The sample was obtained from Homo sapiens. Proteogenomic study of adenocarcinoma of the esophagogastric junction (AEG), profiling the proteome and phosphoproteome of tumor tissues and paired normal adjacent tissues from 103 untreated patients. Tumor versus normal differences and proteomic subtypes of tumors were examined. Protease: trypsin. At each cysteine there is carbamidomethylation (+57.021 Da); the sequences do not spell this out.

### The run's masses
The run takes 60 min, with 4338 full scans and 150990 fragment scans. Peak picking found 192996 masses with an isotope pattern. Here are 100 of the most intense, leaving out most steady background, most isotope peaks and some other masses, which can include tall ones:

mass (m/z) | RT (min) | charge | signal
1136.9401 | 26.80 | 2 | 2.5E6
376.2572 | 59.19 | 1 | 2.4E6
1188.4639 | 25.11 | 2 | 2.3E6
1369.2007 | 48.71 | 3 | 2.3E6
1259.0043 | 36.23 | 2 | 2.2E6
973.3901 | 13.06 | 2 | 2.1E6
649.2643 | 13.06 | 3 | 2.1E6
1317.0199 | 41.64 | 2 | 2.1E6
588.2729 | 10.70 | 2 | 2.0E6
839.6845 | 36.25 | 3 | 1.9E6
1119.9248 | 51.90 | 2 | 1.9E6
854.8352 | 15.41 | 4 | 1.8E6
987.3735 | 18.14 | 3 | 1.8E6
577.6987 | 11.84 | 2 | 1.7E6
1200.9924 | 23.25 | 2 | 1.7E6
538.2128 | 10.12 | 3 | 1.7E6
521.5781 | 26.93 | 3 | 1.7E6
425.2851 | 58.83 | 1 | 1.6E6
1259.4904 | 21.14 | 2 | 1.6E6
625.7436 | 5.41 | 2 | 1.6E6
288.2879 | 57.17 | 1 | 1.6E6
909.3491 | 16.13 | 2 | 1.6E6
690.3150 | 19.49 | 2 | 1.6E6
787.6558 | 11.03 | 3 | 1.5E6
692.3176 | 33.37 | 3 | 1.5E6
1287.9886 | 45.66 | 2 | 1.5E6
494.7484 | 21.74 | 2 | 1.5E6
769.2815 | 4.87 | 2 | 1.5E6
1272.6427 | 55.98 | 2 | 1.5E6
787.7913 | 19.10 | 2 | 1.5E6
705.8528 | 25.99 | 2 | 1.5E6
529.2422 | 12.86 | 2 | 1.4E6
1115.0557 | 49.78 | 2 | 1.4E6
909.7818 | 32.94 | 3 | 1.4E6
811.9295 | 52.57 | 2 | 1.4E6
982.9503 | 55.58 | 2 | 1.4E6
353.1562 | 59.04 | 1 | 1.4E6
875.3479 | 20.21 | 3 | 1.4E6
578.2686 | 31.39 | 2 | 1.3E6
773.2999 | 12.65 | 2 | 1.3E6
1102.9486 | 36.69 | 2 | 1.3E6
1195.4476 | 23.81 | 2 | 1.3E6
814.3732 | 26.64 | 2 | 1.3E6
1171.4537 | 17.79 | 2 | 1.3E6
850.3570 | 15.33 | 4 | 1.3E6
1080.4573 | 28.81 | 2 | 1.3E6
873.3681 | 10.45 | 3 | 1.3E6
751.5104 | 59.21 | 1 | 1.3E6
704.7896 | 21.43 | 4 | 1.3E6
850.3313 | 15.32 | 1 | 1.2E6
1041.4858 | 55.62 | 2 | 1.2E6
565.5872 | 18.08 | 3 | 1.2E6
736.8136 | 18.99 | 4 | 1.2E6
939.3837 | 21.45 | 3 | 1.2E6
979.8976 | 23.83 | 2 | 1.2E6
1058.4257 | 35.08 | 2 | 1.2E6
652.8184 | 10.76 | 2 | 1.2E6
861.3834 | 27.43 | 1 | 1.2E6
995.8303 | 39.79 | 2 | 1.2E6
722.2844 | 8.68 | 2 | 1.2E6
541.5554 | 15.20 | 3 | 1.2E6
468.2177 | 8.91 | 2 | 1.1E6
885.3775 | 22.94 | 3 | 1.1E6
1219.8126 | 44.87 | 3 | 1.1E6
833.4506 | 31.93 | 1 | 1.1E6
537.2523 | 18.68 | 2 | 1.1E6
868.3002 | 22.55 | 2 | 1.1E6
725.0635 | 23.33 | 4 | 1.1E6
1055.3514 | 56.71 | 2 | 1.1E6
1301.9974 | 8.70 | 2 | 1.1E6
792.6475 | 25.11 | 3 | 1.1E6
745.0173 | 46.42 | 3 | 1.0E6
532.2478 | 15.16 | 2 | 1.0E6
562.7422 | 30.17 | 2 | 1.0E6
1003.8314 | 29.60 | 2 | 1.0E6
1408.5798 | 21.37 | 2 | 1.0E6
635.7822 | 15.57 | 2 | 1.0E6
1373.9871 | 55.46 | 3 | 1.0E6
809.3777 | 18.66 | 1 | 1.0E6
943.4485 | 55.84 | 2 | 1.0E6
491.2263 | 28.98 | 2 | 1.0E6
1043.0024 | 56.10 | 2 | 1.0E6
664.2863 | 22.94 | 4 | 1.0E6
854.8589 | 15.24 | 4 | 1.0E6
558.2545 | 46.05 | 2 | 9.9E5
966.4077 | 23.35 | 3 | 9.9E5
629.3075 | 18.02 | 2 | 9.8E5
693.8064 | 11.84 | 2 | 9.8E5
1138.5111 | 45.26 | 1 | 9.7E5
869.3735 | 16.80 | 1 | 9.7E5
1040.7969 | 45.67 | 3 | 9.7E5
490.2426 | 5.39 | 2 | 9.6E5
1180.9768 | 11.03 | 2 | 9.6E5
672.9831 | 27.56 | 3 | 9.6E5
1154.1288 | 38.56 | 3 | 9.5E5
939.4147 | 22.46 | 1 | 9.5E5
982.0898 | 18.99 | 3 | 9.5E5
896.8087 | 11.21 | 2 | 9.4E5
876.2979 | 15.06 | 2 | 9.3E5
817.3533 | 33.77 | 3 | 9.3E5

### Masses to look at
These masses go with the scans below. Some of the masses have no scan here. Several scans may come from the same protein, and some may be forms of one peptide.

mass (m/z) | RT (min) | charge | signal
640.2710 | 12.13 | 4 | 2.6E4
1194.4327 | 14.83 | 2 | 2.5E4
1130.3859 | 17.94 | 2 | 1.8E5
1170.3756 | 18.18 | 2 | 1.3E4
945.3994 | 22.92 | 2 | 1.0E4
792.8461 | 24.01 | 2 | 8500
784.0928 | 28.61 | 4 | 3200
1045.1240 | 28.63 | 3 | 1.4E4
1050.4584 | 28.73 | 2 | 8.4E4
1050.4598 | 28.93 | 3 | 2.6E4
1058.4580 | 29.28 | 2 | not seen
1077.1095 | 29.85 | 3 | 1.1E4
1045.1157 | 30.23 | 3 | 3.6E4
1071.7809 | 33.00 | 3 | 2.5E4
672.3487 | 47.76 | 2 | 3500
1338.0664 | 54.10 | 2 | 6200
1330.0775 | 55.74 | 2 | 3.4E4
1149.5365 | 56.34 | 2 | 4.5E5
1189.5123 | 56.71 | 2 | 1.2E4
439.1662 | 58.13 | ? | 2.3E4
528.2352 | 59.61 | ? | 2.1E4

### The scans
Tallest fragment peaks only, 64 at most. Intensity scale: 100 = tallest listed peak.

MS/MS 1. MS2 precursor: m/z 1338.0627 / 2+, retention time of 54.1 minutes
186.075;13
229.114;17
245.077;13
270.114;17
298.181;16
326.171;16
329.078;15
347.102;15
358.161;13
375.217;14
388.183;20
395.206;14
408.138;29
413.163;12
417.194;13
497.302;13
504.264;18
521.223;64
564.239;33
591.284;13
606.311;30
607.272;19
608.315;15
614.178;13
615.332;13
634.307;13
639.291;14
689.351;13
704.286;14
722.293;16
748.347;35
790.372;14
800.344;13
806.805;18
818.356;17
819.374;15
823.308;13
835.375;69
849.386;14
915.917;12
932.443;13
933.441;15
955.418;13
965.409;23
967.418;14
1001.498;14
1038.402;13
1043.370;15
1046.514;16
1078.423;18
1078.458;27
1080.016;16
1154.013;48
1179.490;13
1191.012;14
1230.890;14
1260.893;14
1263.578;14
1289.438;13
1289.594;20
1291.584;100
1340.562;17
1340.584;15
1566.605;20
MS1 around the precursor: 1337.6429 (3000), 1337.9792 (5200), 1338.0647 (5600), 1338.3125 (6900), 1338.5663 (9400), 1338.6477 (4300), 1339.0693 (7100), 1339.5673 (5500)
Marked peaks:
375.217: y3
504.264: y4
229.114: b2
358.161: b3
521.223: b4
634.307: b5
748.347: b6
835.375: b7
932.443: b8
1043.370: y8-18
1078.423: y9-98
1566.605: y13-64
806.805: y13-18(2+)
818.356: b7-17
606.311: a5
326.171: int(LPD)
408.138: int(DEY)
933.441: b8+i
Proposed peptide: LDEYLNSPLPDEIDENS(+79.97)M(+15.99)EDIK (high)

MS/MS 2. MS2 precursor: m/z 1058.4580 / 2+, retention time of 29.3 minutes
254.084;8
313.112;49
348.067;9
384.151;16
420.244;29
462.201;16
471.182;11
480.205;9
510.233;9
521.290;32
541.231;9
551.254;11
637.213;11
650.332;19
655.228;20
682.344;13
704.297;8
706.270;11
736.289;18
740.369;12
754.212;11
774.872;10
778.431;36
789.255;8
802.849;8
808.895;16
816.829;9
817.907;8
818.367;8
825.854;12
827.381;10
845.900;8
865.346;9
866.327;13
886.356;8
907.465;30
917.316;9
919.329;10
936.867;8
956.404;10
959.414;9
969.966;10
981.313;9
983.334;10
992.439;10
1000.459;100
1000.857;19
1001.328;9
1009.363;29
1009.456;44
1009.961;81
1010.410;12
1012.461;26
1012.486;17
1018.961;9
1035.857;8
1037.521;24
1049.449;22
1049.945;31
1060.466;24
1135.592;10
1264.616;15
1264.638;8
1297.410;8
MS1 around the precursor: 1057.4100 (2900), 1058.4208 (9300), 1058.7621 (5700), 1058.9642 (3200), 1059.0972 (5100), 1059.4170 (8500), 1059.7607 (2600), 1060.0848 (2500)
Marked peaks:
420.244: y4
521.290: y5
650.332: y6
778.431: y7
907.465: y8
1135.592: y10
1264.638: y11
682.344: y12(2+)
959.414: y17(2+)
313.112: b3
384.151: b4
471.182: b5
981.313: b9
655.228: b7-98
1009.456: parent-98(2+)
1049.449: parent-18(2+)
1049.945: parent-17(2+)
1009.961: parent-98(2+)+i
Proposed peptide: (-17.03)-QSNASS(+79.97)DVEVEEKETSVSK (high)

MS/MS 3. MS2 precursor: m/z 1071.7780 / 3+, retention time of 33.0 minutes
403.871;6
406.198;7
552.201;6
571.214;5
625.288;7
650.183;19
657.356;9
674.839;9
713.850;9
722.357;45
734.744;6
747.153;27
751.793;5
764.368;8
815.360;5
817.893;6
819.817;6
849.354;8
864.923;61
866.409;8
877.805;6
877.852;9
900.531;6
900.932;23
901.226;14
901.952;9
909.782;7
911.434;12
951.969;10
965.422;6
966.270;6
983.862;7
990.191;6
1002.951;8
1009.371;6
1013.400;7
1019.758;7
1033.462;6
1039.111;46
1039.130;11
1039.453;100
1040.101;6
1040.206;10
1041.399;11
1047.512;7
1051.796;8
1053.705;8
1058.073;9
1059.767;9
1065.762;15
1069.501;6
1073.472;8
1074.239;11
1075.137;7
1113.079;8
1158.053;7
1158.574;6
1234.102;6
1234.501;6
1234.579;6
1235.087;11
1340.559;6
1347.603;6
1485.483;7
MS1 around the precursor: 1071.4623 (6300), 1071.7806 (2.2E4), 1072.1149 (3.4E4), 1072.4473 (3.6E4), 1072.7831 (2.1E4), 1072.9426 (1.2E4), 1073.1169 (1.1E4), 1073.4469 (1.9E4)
Marked peaks:
722.357: y14(2+)
864.923: y17(2+)
747.153: b6
901.226: b8
1485.483: b15
983.862: b20(2+)
713.850: y14-17(2+)
764.368: y15-17(2+)
1065.762: parent-18(3+)
Proposed peptide: S(+79.97)HMSGS(+79.97)PGPGGSNTAPSTPVIGGSDKPGMEEK (very low); alternatively S(+79.97)HMS(+79.97)GSPGPGGSNTAPSTPVIGGSDKPGMEEK (very low); alternatively SHMS(+79.97)GS(+79.97)PGPGGSNTAPSTPVIGGSDKPGMEEK (very low)
Same sequence; the site is what is uncertain.

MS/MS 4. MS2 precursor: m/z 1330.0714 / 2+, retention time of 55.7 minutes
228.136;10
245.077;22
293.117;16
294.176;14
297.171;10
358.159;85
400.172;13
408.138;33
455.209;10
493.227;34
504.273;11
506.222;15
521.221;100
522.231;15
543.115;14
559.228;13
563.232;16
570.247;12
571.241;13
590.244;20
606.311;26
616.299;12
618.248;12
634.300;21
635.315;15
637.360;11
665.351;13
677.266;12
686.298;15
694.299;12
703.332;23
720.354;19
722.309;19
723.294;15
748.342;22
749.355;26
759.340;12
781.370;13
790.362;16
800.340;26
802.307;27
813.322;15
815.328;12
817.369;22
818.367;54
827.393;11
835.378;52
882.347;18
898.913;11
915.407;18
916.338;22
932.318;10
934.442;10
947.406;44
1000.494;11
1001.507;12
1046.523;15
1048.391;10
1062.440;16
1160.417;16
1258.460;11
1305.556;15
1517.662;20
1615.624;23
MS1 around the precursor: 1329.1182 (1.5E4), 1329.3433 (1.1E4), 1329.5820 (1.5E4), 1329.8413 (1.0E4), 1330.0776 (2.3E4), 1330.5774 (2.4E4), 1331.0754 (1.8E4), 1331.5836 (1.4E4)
Relative to scan 1, the neutral mass is about 15.98 Da lighter. Shared peaks include scan 1's b3, b4, b5, b6, b7 and y4.
Marked peaks:
504.273: y4
635.315: y5
802.307: y6
916.338: y7
1160.417: y9
358.159: b3
521.221: b4
634.300: b5
748.342: b6
835.378: b7
947.406: y8-98
1062.440: y9-98
616.299: b5-18
817.369: b7-18
818.367: b7-17
915.407: b8-17
493.227: a4
606.311: a5
720.354: a6
245.077: int(DE)
408.138: int(DEY)
455.209: int(LPDE)
543.115: int(S(+79.97)MED)
665.351: int(PLPDEI)
Proposed peptide: LDEYLNSPLPDEIDENS(+79.97)MEDIK (very high)

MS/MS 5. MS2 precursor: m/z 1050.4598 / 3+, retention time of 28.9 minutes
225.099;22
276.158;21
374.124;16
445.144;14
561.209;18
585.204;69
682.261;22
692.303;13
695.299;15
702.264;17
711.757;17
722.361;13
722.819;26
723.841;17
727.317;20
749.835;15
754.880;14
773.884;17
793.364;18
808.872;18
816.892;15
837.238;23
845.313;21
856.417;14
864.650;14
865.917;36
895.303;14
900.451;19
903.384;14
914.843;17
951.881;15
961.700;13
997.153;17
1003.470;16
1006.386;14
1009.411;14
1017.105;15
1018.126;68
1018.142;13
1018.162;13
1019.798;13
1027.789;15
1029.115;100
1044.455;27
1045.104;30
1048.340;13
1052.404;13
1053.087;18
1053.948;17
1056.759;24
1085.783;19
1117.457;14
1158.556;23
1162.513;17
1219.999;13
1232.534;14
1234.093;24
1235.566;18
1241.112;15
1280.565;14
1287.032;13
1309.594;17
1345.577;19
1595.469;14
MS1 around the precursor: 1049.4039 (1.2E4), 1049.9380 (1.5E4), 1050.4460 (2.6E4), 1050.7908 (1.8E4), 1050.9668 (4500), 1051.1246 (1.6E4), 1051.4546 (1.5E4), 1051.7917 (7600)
Marked peaks:
276.158: y2
722.361: y14(2+)
900.451: y18(2+)
1234.093: y26(2+)
225.099: b2
1048.340: b11
951.881: b20(2+)
856.417: y17-17(2+)
585.204: b6-98
682.261: b7-98
702.264: b15-18(2+)
845.313: b18-17(2+)
1044.455: parent-18(3+)
Proposed peptide: SHM(+15.99)SGS(+79.97)PGPGGSNTAPSTPVIGGSDKPGMEEK (low); alternatively S(+79.97)HM(+15.99)SGSPGPGGSNTAPSTPVIGGSDKPGMEEK (very low); alternatively SHM(+15.99)S(+79.97)GSPGPGGSNTAPSTPVIGGSDKPGMEEK (very low)
Same sequence; the site is what is uncertain.

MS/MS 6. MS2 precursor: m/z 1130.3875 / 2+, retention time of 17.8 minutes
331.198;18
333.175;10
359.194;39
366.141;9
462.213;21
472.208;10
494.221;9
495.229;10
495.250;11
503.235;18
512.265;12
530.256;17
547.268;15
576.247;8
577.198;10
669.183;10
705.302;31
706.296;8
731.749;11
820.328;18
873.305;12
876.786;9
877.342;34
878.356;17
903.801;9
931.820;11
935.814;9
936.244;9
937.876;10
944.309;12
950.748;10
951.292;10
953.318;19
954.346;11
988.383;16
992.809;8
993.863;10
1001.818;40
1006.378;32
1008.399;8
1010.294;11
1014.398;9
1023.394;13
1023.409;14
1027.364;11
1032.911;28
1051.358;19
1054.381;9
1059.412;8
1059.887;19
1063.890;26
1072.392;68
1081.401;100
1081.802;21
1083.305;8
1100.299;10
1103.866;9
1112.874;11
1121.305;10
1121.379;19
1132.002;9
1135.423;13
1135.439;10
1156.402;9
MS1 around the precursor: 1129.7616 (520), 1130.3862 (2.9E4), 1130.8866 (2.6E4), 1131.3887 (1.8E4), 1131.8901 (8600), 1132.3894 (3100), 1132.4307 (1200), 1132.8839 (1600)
Marked peaks:
333.175: y3
462.213: y4
705.302: y6
820.328: y7
877.342: y8
1006.378: y9
1135.439: y10
951.292: y16(2+)
1001.818: y17(2+)
1051.358: y18(2+)
359.194: b4
547.268: b6
988.383: y9-18
992.809: y17-18(2+)
1027.364: b10-98
1156.402: b11-98
331.198: a4
1081.401: parent-98(2+)
1121.379: parent-18(2+)
Proposed peptide: TGVTSTS(+79.97)DS(+79.97)EEEGDDQEGEK (low); alternatively TGVTST(+79.97)SDS(+79.97)EEEGDDQEGEK (very low); alternatively TGVTS(+79.97)TSDS(+79.97)EEEGDDQEGEK (very low); alternatively TGVTST(+79.97)S(+79.97)DSEEEGDDQEGEK (very low)
Same sequence; the site is what is uncertain.

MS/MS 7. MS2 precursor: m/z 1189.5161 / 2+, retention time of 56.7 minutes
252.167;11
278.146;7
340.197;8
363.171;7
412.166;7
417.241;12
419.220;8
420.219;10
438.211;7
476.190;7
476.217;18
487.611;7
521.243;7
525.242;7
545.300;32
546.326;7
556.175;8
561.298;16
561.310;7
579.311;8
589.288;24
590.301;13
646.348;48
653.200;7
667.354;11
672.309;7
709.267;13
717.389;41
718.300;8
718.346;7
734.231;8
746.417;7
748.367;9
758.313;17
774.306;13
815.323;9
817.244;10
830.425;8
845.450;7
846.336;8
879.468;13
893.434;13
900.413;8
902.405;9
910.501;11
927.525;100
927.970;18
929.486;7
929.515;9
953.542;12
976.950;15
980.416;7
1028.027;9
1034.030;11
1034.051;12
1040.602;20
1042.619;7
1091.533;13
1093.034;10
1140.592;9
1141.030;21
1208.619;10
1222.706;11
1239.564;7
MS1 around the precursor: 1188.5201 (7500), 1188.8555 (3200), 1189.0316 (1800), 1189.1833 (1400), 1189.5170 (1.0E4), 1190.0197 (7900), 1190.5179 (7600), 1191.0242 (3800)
Marked peaks:
417.241: y3
545.300: y4
646.348: y5
717.389: y6
927.525: y8
1040.602: y9
718.346: y12(2+)
910.501: y8-17
1222.706: y11-98
976.950: y17-98(2+)
758.313: b7-18
Proposed peptide: EPTPS(+79.97)IAS(+79.97)DIS(+79.97)LPIATQELR (low); alternatively EPT(+79.97)PS(+79.97)IASDIS(+79.97)LPIATQELR (very low); alternatively EPT(+79.97)PSIAS(+79.97)DIS(+79.97)LPIATQELR (very low)
Same sequence; the site is what is uncertain.

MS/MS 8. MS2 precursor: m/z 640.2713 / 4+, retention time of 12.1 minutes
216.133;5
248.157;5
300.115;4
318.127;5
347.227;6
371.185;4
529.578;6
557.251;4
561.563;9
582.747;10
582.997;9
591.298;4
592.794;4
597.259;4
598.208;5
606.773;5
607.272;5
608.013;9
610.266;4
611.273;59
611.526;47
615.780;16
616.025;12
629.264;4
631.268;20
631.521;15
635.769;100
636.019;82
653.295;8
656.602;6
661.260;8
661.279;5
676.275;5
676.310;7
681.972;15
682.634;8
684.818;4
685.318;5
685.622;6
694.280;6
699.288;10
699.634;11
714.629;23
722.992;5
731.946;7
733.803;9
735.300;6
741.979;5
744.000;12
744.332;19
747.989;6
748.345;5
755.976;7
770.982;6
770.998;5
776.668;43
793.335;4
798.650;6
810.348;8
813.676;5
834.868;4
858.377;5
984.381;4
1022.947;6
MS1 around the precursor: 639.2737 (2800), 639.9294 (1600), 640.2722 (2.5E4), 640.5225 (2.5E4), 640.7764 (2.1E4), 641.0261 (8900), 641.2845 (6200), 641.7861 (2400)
Marked peaks:
248.157: y2
347.227: y3
591.298: y5
733.803: y12(2+)
561.563: y14(3+)
685.622: y17(3+)
714.629: y18(3+)
776.668: y20(3+)
582.747: y20(4+)
810.348: y21(3+)
608.013: y21(4+)
318.127: b3
984.381: b17(2+)
656.602: b17(3+)
770.982: b20(3+)
684.818: y12-98(2+)
300.115: b3-18
744.332: b7-17
858.377: b8-18
735.300: b13-18(2+)
834.868: b15-18(2+)
615.780: parent-98(4+)
635.769: parent-18(4+)
636.019: parent-17(4+)
216.133: int(SK)
582.997: y20(4+)+i
616.025: parent-98(4+)+i
685.318: y12-98(2+)+i
Proposed peptide: ETSVSKEDTDHEEKAS(+79.97)NEDVTK (low); alternatively ETSVS(+79.97)KEDTDHEEKASNEDVTK (very low); alternatively ETSVSKEDT(+79.97)DHEEKASNEDVTK (very low); alternatively ETS(+79.97)VSKEDTDHEEKASNEDVTK (very low)
Same sequence; the site is what is uncertain.

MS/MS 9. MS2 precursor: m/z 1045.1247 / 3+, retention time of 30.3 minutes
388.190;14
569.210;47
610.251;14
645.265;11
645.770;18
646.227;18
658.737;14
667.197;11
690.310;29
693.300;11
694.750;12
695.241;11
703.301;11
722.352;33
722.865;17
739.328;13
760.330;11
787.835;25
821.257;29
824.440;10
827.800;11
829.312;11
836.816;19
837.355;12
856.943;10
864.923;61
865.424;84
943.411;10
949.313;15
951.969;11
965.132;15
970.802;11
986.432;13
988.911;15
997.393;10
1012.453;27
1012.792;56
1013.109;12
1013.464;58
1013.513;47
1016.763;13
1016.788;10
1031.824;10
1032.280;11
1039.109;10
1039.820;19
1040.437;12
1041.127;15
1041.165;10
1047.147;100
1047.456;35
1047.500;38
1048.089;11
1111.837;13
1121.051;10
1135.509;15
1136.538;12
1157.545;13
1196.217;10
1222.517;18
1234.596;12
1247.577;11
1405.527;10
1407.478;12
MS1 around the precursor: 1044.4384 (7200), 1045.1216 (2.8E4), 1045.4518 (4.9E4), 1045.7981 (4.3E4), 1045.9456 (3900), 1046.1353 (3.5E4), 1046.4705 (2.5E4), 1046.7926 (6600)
Marked peaks:
690.310: y6
1247.577: y12
722.352: y14(2+)
864.923: y17(2+)
667.197: b6
821.257: b8
1405.527: b15
1222.517: b26(2+)
569.210: b6-98
658.737: b14-18(2+)
694.750: b15-17(2+)
836.816: b18-18(2+)
1012.453: parent-98(3+)
1039.109: parent-18(3+)
865.424: y17(2+)+i
1012.792: parent-98(3+)+i
Proposed peptide: S(+79.97)HMSGSPGPGGSNTAPSTPVIGGSDKPGMEEK (very low); alternatively SHMSGS(+79.97)PGPGGSNTAPSTPVIGGSDKPGMEEK (very low); alternatively SHMS(+79.97)GSPGPGGSNTAPSTPVIGGSDKPGMEEK (very low)
Same sequence; the site is what is uncertain.

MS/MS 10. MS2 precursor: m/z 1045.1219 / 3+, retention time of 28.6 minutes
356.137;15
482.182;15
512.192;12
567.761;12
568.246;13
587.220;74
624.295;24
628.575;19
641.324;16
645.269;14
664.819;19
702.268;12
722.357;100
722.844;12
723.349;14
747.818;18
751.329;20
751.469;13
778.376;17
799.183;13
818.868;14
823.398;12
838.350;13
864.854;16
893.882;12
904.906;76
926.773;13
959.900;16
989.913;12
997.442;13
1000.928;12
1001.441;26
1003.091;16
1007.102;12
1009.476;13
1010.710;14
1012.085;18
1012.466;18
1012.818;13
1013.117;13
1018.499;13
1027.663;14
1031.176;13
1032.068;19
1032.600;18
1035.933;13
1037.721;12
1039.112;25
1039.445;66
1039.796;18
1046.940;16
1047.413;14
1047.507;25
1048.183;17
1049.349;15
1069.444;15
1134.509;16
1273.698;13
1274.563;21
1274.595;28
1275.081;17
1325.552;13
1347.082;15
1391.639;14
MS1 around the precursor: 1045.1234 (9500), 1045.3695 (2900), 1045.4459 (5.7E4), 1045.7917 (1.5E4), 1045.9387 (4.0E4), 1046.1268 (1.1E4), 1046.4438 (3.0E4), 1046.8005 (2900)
Marked peaks:
1134.509: y11
567.761: y11(2+)
624.295: y12(2+)
722.357: y14(2+)
904.906: y17(2+)
356.137: b3
587.220: b6
838.350: b9
1325.552: b15
664.819: y13-18(2+)
482.182: b5-18
1012.466: parent-98(3+)
1039.112: parent-18(3+)
1039.445: parent-18(3+)+i
Proposed peptide: SHMSGSPGPGGSNTAPST(+79.97)PVIGGSDKPGMEEK (low); alternatively SHMSGSPGPGGSNTAPS(+79.97)TPVIGGSDKPGMEEK (very low)
Same sequence; the site is what is uncertain.

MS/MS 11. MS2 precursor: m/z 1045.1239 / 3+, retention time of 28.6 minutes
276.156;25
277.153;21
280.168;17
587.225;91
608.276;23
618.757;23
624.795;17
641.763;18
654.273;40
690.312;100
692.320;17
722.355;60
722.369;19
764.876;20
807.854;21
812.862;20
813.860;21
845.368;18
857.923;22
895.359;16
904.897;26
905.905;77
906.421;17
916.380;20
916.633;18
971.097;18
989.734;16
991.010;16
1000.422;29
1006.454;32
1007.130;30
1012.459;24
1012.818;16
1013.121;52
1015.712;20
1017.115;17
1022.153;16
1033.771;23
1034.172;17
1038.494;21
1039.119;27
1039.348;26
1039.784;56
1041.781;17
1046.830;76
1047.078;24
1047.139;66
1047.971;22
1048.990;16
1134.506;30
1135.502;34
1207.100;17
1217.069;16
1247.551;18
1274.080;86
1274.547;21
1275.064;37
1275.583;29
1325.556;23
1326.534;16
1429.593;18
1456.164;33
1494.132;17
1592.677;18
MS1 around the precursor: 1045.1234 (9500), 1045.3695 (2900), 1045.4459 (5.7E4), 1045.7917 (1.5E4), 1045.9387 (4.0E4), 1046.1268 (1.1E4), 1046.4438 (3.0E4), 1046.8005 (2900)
Marked peaks:
276.156: y2
690.312: y6
1134.506: y11
722.355: y14(2+)
812.862: y15(2+)
904.897: y17(2+)
1047.971: y20(2+)
1274.080: y26(2+)
587.225: b6
895.359: b10
1325.556: b15
1000.422: b21(2+)
1429.593: b30(2+)
1494.132: b31(2+)
618.757: b14-18(2+)
654.273: b15-18(2+)
1592.677: b18-98
845.368: b19-98(2+)
1012.459: parent-98(3+)
1039.119: parent-18(3+)
1135.502: y11+i
Proposed peptide: SHMSGSPGPGGSNTAPST(+79.97)PVIGGSDKPGMEEK (low); alternatively SHMSGSPGPGGSNTAPS(+79.97)TPVIGGSDKPGMEEK (very low); alternatively SHMSGSPGPGGSNT(+79.97)APSTPVIGGSDKPGMEEK (very low); alternatively SHMSGSPGPGGS(+79.97)NTAPSTPVIGGSDKPGMEEK (very low)
Same sequence; the site is what is uncertain.

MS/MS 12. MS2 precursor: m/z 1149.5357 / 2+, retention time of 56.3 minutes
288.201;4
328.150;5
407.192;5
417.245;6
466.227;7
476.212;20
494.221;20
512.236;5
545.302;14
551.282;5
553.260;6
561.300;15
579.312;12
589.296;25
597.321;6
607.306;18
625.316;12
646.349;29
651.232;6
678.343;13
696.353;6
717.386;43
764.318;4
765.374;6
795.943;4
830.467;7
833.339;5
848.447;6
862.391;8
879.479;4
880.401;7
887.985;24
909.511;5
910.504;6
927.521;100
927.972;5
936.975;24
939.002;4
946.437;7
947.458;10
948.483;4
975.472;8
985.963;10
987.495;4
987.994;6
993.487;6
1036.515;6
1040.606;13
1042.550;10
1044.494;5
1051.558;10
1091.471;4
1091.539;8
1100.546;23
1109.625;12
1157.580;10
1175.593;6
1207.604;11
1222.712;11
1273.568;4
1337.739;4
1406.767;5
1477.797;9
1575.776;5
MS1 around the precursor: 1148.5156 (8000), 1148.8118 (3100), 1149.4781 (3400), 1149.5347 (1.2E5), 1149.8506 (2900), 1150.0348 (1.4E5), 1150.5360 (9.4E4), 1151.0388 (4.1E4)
Marked peaks:
288.201: y2
417.245: y3
545.302: y4
646.349: y5
717.386: y6
830.467: y7
927.521: y8
1040.606: y9
1207.604: y10
985.963: y17(2+)
328.150: b3
512.236: b5
625.316: b6
696.353: b7
1091.471: b10
909.511: y8-18
910.504: y8-17
1109.625: y10-98
1222.712: y11-98
1337.739: y12-98
1575.776: y14-98
936.975: y17-98(2+)
987.495: y18-98(2+)
407.192: b4-18
494.221: b5-18
607.306: b6-18
678.343: b7-18
765.374: b8-98
880.401: b9-98
993.487: b10-98
1273.568: b12-98
597.321: a6
1100.546: parent-98(2+)
651.232: int(PSIAS(+79.97)D)
987.994: y18-98(2+)+i
Proposed peptide: EPTPSIAS(+79.97)DIS(+79.97)LPIATQELR (very high)

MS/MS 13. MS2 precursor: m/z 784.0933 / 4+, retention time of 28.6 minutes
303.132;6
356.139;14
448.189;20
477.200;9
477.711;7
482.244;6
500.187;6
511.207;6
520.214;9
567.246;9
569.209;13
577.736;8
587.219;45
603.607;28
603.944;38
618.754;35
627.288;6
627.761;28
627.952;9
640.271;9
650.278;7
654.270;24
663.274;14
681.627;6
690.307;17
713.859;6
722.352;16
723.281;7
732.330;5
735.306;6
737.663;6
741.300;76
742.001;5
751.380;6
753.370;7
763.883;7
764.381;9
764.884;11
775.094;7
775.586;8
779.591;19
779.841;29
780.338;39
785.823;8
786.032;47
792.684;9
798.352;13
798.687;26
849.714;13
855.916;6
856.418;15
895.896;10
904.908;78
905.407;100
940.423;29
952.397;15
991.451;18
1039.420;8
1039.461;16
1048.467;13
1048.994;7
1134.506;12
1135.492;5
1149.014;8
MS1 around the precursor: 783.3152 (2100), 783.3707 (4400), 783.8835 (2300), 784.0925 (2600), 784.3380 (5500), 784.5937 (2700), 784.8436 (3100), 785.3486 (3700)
Marked peaks:
690.307: y6
1134.506: y11
722.352: y14(2+)
904.908: y17(2+)
603.607: y17(3+)
940.423: y18(2+)
627.288: y18(3+)
798.352: y24(3+)
849.714: y26(3+)
356.139: b3
500.187: b5
587.219: b6
741.300: b8
448.189: b10(2+)
952.397: b11
1039.420: b12
520.214: b12(2+)
627.761: b14(2+)
663.274: b15(2+)
713.859: y14-17(2+)
763.883: y15-98(2+)
855.916: y17-98(2+)
895.896: y17-18(2+)
1039.461: y20-17(2+)
569.209: b6-18
723.281: b8-18
511.207: b12-18(2+)
618.754: b14-18(2+)
654.270: b15-18(2+)
1048.467: b23-18(2+)
779.591: parent-18(4+)
779.841: parent-17(4+)
603.944: y17(3+)+i
764.381: y15-98(2+)+i
764.884: y15-98(2+)+2i
798.687: y24(3+)+i
905.407: y17(2+)+i
Proposed peptide: SHMSGSPGPGGSNTAPST(+79.97)PVIGGSDKPGMEEK (moderate); alternatively SHMSGSPGPGGSNTAPS(+79.97)TPVIGGSDKPGMEEK (very low)
Same sequence; the site is what is uncertain.

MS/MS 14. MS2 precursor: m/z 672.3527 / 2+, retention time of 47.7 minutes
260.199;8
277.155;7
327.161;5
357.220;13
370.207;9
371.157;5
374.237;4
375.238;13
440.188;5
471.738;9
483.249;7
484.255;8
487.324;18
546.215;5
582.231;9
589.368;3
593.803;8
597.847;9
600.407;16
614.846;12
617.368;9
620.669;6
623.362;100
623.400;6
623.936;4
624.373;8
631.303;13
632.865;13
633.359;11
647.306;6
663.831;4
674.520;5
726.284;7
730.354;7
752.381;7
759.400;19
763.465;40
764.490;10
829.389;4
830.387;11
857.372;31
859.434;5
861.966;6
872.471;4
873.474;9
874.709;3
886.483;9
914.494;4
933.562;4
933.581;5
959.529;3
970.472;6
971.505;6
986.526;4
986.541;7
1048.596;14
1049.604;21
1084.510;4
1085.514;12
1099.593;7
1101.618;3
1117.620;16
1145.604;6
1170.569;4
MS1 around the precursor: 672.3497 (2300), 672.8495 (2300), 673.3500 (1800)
Marked peaks:
260.199: y2
374.237: y3
487.324: y4
600.407: y5
763.465: y6
933.581: y8
1048.596: y9
857.372: b7
970.472: b8
1084.510: b9
357.220: y3-17
1117.620: y10-98
483.249: b5-98
726.284: b6-18
759.400: b7-98
872.471: b8-98
986.526: b9-98
1099.593: b10-98
829.389: a7
623.362: parent-98(2+)
663.831: parent-17(2+)
277.155: int(IY)
Proposed peptide: KS(+79.97)DGIYIINLK (very high)

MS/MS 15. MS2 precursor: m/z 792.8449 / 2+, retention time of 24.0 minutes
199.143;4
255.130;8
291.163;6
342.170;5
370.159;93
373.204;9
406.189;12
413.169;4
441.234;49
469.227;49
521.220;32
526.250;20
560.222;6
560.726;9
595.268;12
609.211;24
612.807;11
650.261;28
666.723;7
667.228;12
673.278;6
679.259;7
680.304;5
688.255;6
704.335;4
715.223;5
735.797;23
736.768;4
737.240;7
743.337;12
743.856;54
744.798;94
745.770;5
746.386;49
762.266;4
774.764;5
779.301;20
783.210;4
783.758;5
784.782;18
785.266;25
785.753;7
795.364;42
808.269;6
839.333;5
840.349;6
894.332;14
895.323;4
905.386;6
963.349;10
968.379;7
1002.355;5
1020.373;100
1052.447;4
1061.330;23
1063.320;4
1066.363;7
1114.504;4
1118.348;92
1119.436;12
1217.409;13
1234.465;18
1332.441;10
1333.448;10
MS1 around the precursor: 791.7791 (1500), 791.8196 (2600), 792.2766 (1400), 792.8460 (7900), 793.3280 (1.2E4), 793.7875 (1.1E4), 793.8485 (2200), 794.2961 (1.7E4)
Marked peaks: no assignments
Proposed peptide: not identified

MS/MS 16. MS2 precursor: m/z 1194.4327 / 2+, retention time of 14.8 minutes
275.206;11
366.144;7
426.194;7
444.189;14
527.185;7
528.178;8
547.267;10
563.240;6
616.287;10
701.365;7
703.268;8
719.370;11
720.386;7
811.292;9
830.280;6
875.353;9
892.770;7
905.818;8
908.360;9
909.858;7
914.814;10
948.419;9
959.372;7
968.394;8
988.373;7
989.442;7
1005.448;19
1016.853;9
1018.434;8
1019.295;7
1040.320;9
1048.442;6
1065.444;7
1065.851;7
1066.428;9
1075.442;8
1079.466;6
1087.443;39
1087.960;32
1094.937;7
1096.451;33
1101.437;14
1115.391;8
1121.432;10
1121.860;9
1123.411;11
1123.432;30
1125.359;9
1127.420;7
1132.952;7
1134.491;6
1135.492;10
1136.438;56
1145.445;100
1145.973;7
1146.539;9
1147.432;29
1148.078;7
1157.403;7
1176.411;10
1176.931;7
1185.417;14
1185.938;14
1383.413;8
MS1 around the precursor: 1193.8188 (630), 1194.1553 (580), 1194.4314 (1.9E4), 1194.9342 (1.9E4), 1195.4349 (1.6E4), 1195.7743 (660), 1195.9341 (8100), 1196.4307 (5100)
Marked peaks:
275.206: y2
948.419: y8
1005.448: y9
1134.491: y10
1065.851: y18(2+)
1115.391: y19(2+)
547.267: b6
1383.413: b12
616.287: b7-98
811.292: b8-18
1145.445: parent-98(2+)
1185.417: parent-18(2+)
Proposed peptide: TGVTSTS(+79.97)DS(+79.97)EEEGDDQEGEKK (low); alternatively T(+79.97)GVTSTSDS(+79.97)EEEGDDQEGEKK (very low); alternatively TGVTS(+79.97)TSDS(+79.97)EEEGDDQEGEKK (very low)
Same sequence; the site is what is uncertain.

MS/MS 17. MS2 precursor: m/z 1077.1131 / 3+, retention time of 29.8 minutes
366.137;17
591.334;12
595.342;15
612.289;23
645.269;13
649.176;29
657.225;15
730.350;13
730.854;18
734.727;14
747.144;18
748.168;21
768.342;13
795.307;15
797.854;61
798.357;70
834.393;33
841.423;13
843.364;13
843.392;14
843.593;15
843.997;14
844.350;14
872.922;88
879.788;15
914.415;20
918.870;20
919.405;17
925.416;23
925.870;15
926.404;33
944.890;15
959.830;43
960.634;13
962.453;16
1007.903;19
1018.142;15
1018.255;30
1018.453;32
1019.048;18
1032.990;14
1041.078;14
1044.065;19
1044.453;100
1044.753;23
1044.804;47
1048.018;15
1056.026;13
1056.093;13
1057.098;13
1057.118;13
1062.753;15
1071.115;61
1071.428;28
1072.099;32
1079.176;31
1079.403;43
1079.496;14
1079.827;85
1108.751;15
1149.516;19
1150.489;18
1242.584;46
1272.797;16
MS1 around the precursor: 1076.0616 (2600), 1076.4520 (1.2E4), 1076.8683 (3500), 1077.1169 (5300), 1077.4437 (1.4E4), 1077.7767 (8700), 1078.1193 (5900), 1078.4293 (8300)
Marked peaks:
834.393: y7
1150.489: y11
730.350: y14(2+)
872.922: y17(2+)
747.144: b6
1079.496: y22-17(2+)
649.176: b6-98
734.727: b15-17(2+)
1071.428: parent-17(3+)
595.342: int(PSTPVI)
730.854: y14(2+)+i
Proposed peptide: S(+79.97)HMSGS(+79.97)PGPGGSNTAPSTPVIGGSDKPGM(+15.99)EEK (very low); alternatively S(+79.97)HMS(+79.97)GSPGPGGSNTAPSTPVIGGSDKPGM(+15.99)EEK (very low); alternatively SHMS(+79.97)GS(+79.97)PGPGGSNTAPSTPVIGGSDKPGM(+15.99)EEK (very low)
Same sequence; the site is what is uncertain.

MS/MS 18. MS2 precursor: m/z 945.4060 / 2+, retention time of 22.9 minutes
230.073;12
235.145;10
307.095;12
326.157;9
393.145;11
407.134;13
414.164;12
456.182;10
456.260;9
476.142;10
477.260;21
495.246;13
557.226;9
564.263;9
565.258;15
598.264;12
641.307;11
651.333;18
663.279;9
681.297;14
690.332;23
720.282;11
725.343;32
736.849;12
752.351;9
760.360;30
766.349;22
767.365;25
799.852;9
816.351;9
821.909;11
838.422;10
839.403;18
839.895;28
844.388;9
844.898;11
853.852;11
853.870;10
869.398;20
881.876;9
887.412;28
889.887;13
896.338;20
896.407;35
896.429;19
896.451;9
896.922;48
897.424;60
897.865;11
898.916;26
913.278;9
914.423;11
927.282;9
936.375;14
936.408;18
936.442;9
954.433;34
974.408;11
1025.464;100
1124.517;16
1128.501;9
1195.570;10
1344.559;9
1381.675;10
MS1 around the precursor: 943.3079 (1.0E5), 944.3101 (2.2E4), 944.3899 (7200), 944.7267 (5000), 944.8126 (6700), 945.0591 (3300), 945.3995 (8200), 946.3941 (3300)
Marked peaks:
477.260: y5
651.333: y7
766.349: y8
954.433: y10
1025.464: y11
1124.517: y12
1195.570: y13
690.332: y15(2+)
936.375: b10
760.360: y17-98(2+)
839.403: y19-98(2+)
767.365: b9-98
896.429: parent-98(2+)
936.408: parent-18(2+)
Proposed peptide: NASAS(+79.97)PSAVASTDSSAATSK (high)

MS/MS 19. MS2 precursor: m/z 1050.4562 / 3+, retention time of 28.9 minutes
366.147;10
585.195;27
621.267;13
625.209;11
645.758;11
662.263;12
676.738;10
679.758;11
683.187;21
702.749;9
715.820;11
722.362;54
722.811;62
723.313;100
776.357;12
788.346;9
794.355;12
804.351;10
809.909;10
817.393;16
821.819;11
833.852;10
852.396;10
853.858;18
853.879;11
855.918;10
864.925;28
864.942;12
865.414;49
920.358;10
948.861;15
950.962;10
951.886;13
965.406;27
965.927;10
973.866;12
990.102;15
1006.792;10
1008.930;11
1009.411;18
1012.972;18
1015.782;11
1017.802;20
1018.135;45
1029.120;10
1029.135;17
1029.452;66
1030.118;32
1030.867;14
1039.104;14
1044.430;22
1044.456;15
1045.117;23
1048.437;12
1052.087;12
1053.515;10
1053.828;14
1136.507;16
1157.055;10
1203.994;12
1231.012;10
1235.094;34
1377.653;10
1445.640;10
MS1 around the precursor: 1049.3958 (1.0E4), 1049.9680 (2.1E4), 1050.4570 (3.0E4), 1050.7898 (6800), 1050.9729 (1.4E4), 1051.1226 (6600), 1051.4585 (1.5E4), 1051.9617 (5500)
Marked peaks:
722.362: y14(2+)
864.925: y17(2+)
950.962: y19(2+)
1157.055: y24(2+)
683.187: b6
625.209: b13(2+)
951.886: b20(2+)
855.918: y17-18(2+)
662.263: b15-98(2+)
702.749: b15-17(2+)
1017.802: parent-98(3+)
1029.120: parent-64(3+)
1044.456: parent-18(3+)
1018.135: parent-98(3+)+i
Proposed peptide: S(+79.97)HM(+15.99)SGSPGPGGSNTAPSTPVIGGSDKPGMEEK (low); alternatively SHM(+15.99)SGS(+79.97)PGPGGSNTAPSTPVIGGSDKPGMEEK (very low); alternatively SHM(+15.99)S(+79.97)GSPGPGGSNTAPSTPVIGGSDKPGMEEK (very low)
Same sequence; the site is what is uncertain.

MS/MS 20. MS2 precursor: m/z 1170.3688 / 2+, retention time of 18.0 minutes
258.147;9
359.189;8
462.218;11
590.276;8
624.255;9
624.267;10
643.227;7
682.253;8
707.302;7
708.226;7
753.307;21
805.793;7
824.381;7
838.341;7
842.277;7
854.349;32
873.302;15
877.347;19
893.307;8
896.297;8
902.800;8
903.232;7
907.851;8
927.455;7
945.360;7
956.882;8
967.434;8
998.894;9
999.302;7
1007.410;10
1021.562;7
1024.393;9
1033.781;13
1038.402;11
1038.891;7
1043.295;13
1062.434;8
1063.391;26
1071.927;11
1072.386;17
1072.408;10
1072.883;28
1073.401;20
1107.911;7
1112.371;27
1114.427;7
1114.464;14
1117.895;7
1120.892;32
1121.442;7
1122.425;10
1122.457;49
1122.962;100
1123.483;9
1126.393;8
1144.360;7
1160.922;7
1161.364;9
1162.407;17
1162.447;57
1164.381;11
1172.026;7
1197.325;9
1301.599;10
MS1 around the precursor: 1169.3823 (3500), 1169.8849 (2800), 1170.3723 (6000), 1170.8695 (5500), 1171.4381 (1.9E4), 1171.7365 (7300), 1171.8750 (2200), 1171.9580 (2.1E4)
Marked peaks:
462.218: y4
590.276: y5
877.347: y8
258.147: b3
359.189: b4
1161.364: parent-18(2+)
Proposed peptide: TGVTS(+79.97)TS(+79.97)DS(+79.97)EEEGDDQEGEK (very low); alternatively TGVTS(+79.97)T(+79.97)SDS(+79.97)EEEGDDQEGEK (very low); alternatively TGVTST(+79.97)S(+79.97)DS(+79.97)EEEGDDQEGEK (very low); alternatively TGVTS(+79.97)T(+79.97)S(+79.97)DSEEEGDDQEGEK (very low)
Same sequence; the site is what is uncertain.

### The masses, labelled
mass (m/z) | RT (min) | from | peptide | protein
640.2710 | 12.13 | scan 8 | ETSVSKEDTDHEEKAS(+79.97)NEDVTK (site uncertain) | PSIP1
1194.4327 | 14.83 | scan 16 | TGVTSTS(+79.97)DS(+79.97)EEEGDDQEGEKK (uncertain) | PSIP1, if the peptide is right
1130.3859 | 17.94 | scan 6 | TGVTSTS(+79.97)DS(+79.97)EEEGDDQEGEK (site uncertain) | PSIP1
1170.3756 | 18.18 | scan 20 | TGVTS(+79.97)TS(+79.97)DS(+79.97)EEEGDDQEGEK (only a guess) | PSIP1, if the peptide is right
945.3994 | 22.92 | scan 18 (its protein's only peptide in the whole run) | NASAS(+79.97)PSAVASTDSSAATSK | GATA5 (rests on one peptide)
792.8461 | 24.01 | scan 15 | no label | -
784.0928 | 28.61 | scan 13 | SHMSGSPGPGGSNTAPST(+79.97)PVIGGSDKPGMEEK (site uncertain) | ESYT2
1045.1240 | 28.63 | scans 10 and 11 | SHMSGSPGPGGSNTAPST(+79.97)PVIGGSDKPGMEEK (site uncertain) | ESYT2
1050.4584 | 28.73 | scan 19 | S(+79.97)HM(+15.99)SGSPGPGGSNTAPSTPVIGGSDKPGMEEK (only a guess) | ESYT2, if the peptide is right
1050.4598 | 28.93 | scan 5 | SHM(+15.99)SGS(+79.97)PGPGGSNTAPSTPVIGGSDKPGMEEK (site uncertain) | ESYT2
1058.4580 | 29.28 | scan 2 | (-17.03)-QSNASS(+79.97)DVEVEEKETSVSK | PSIP1
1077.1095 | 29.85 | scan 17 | S(+79.97)HMSGS(+79.97)PGPGGSNTAPSTPVIGGSDKPGM(+15.99)EEK (only a guess) | ESYT2, if the peptide is right
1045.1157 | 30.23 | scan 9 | S(+79.97)HMSGSPGPGGSNTAPSTPVIGGSDKPGMEEK (only a guess) | ESYT2, if the peptide is right
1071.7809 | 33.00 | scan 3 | S(+79.97)HMSGS(+79.97)PGPGGSNTAPSTPVIGGSDKPGMEEK (only a guess) | ESYT2, if the peptide is right
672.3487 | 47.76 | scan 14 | KS(+79.97)DGIYIINLK | RPSA2 (or a close relative)
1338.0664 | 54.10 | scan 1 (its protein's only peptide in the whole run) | LDEYLNSPLPDEIDENS(+79.97)M(+15.99)EDIK | CLIC4 (rests on one peptide)
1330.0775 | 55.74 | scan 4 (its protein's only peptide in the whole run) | LDEYLNSPLPDEIDENS(+79.97)MEDIK | CLIC4 (rests on one peptide)
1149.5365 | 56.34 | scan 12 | EPTPSIAS(+79.97)DIS(+79.97)LPIATQELR | ESYT2
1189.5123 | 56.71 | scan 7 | EPTPS(+79.97)IAS(+79.97)DIS(+79.97)LPIATQELR (only a guess) | ESYT2, if the peptide is right
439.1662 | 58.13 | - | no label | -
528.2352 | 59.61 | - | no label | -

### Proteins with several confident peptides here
- Scans 2, 6 and 8: 3 peptides of PC4 and SFRS1-interacting protein (PSIP1, O75475). These scans cover residues 101-135 and 267-286 of its 530 residues. Scans 16 and 20 may belong here too.
- Scans 5, 10, 11, 12 and 13: 2 peptides of Extended synaptotagmin-2 (ESYT2, A0FGR8). These scans cover residues 688-719 and 751-770 of its 921 residues. Scans 3, 7, 9, 17 and 19 may belong here too.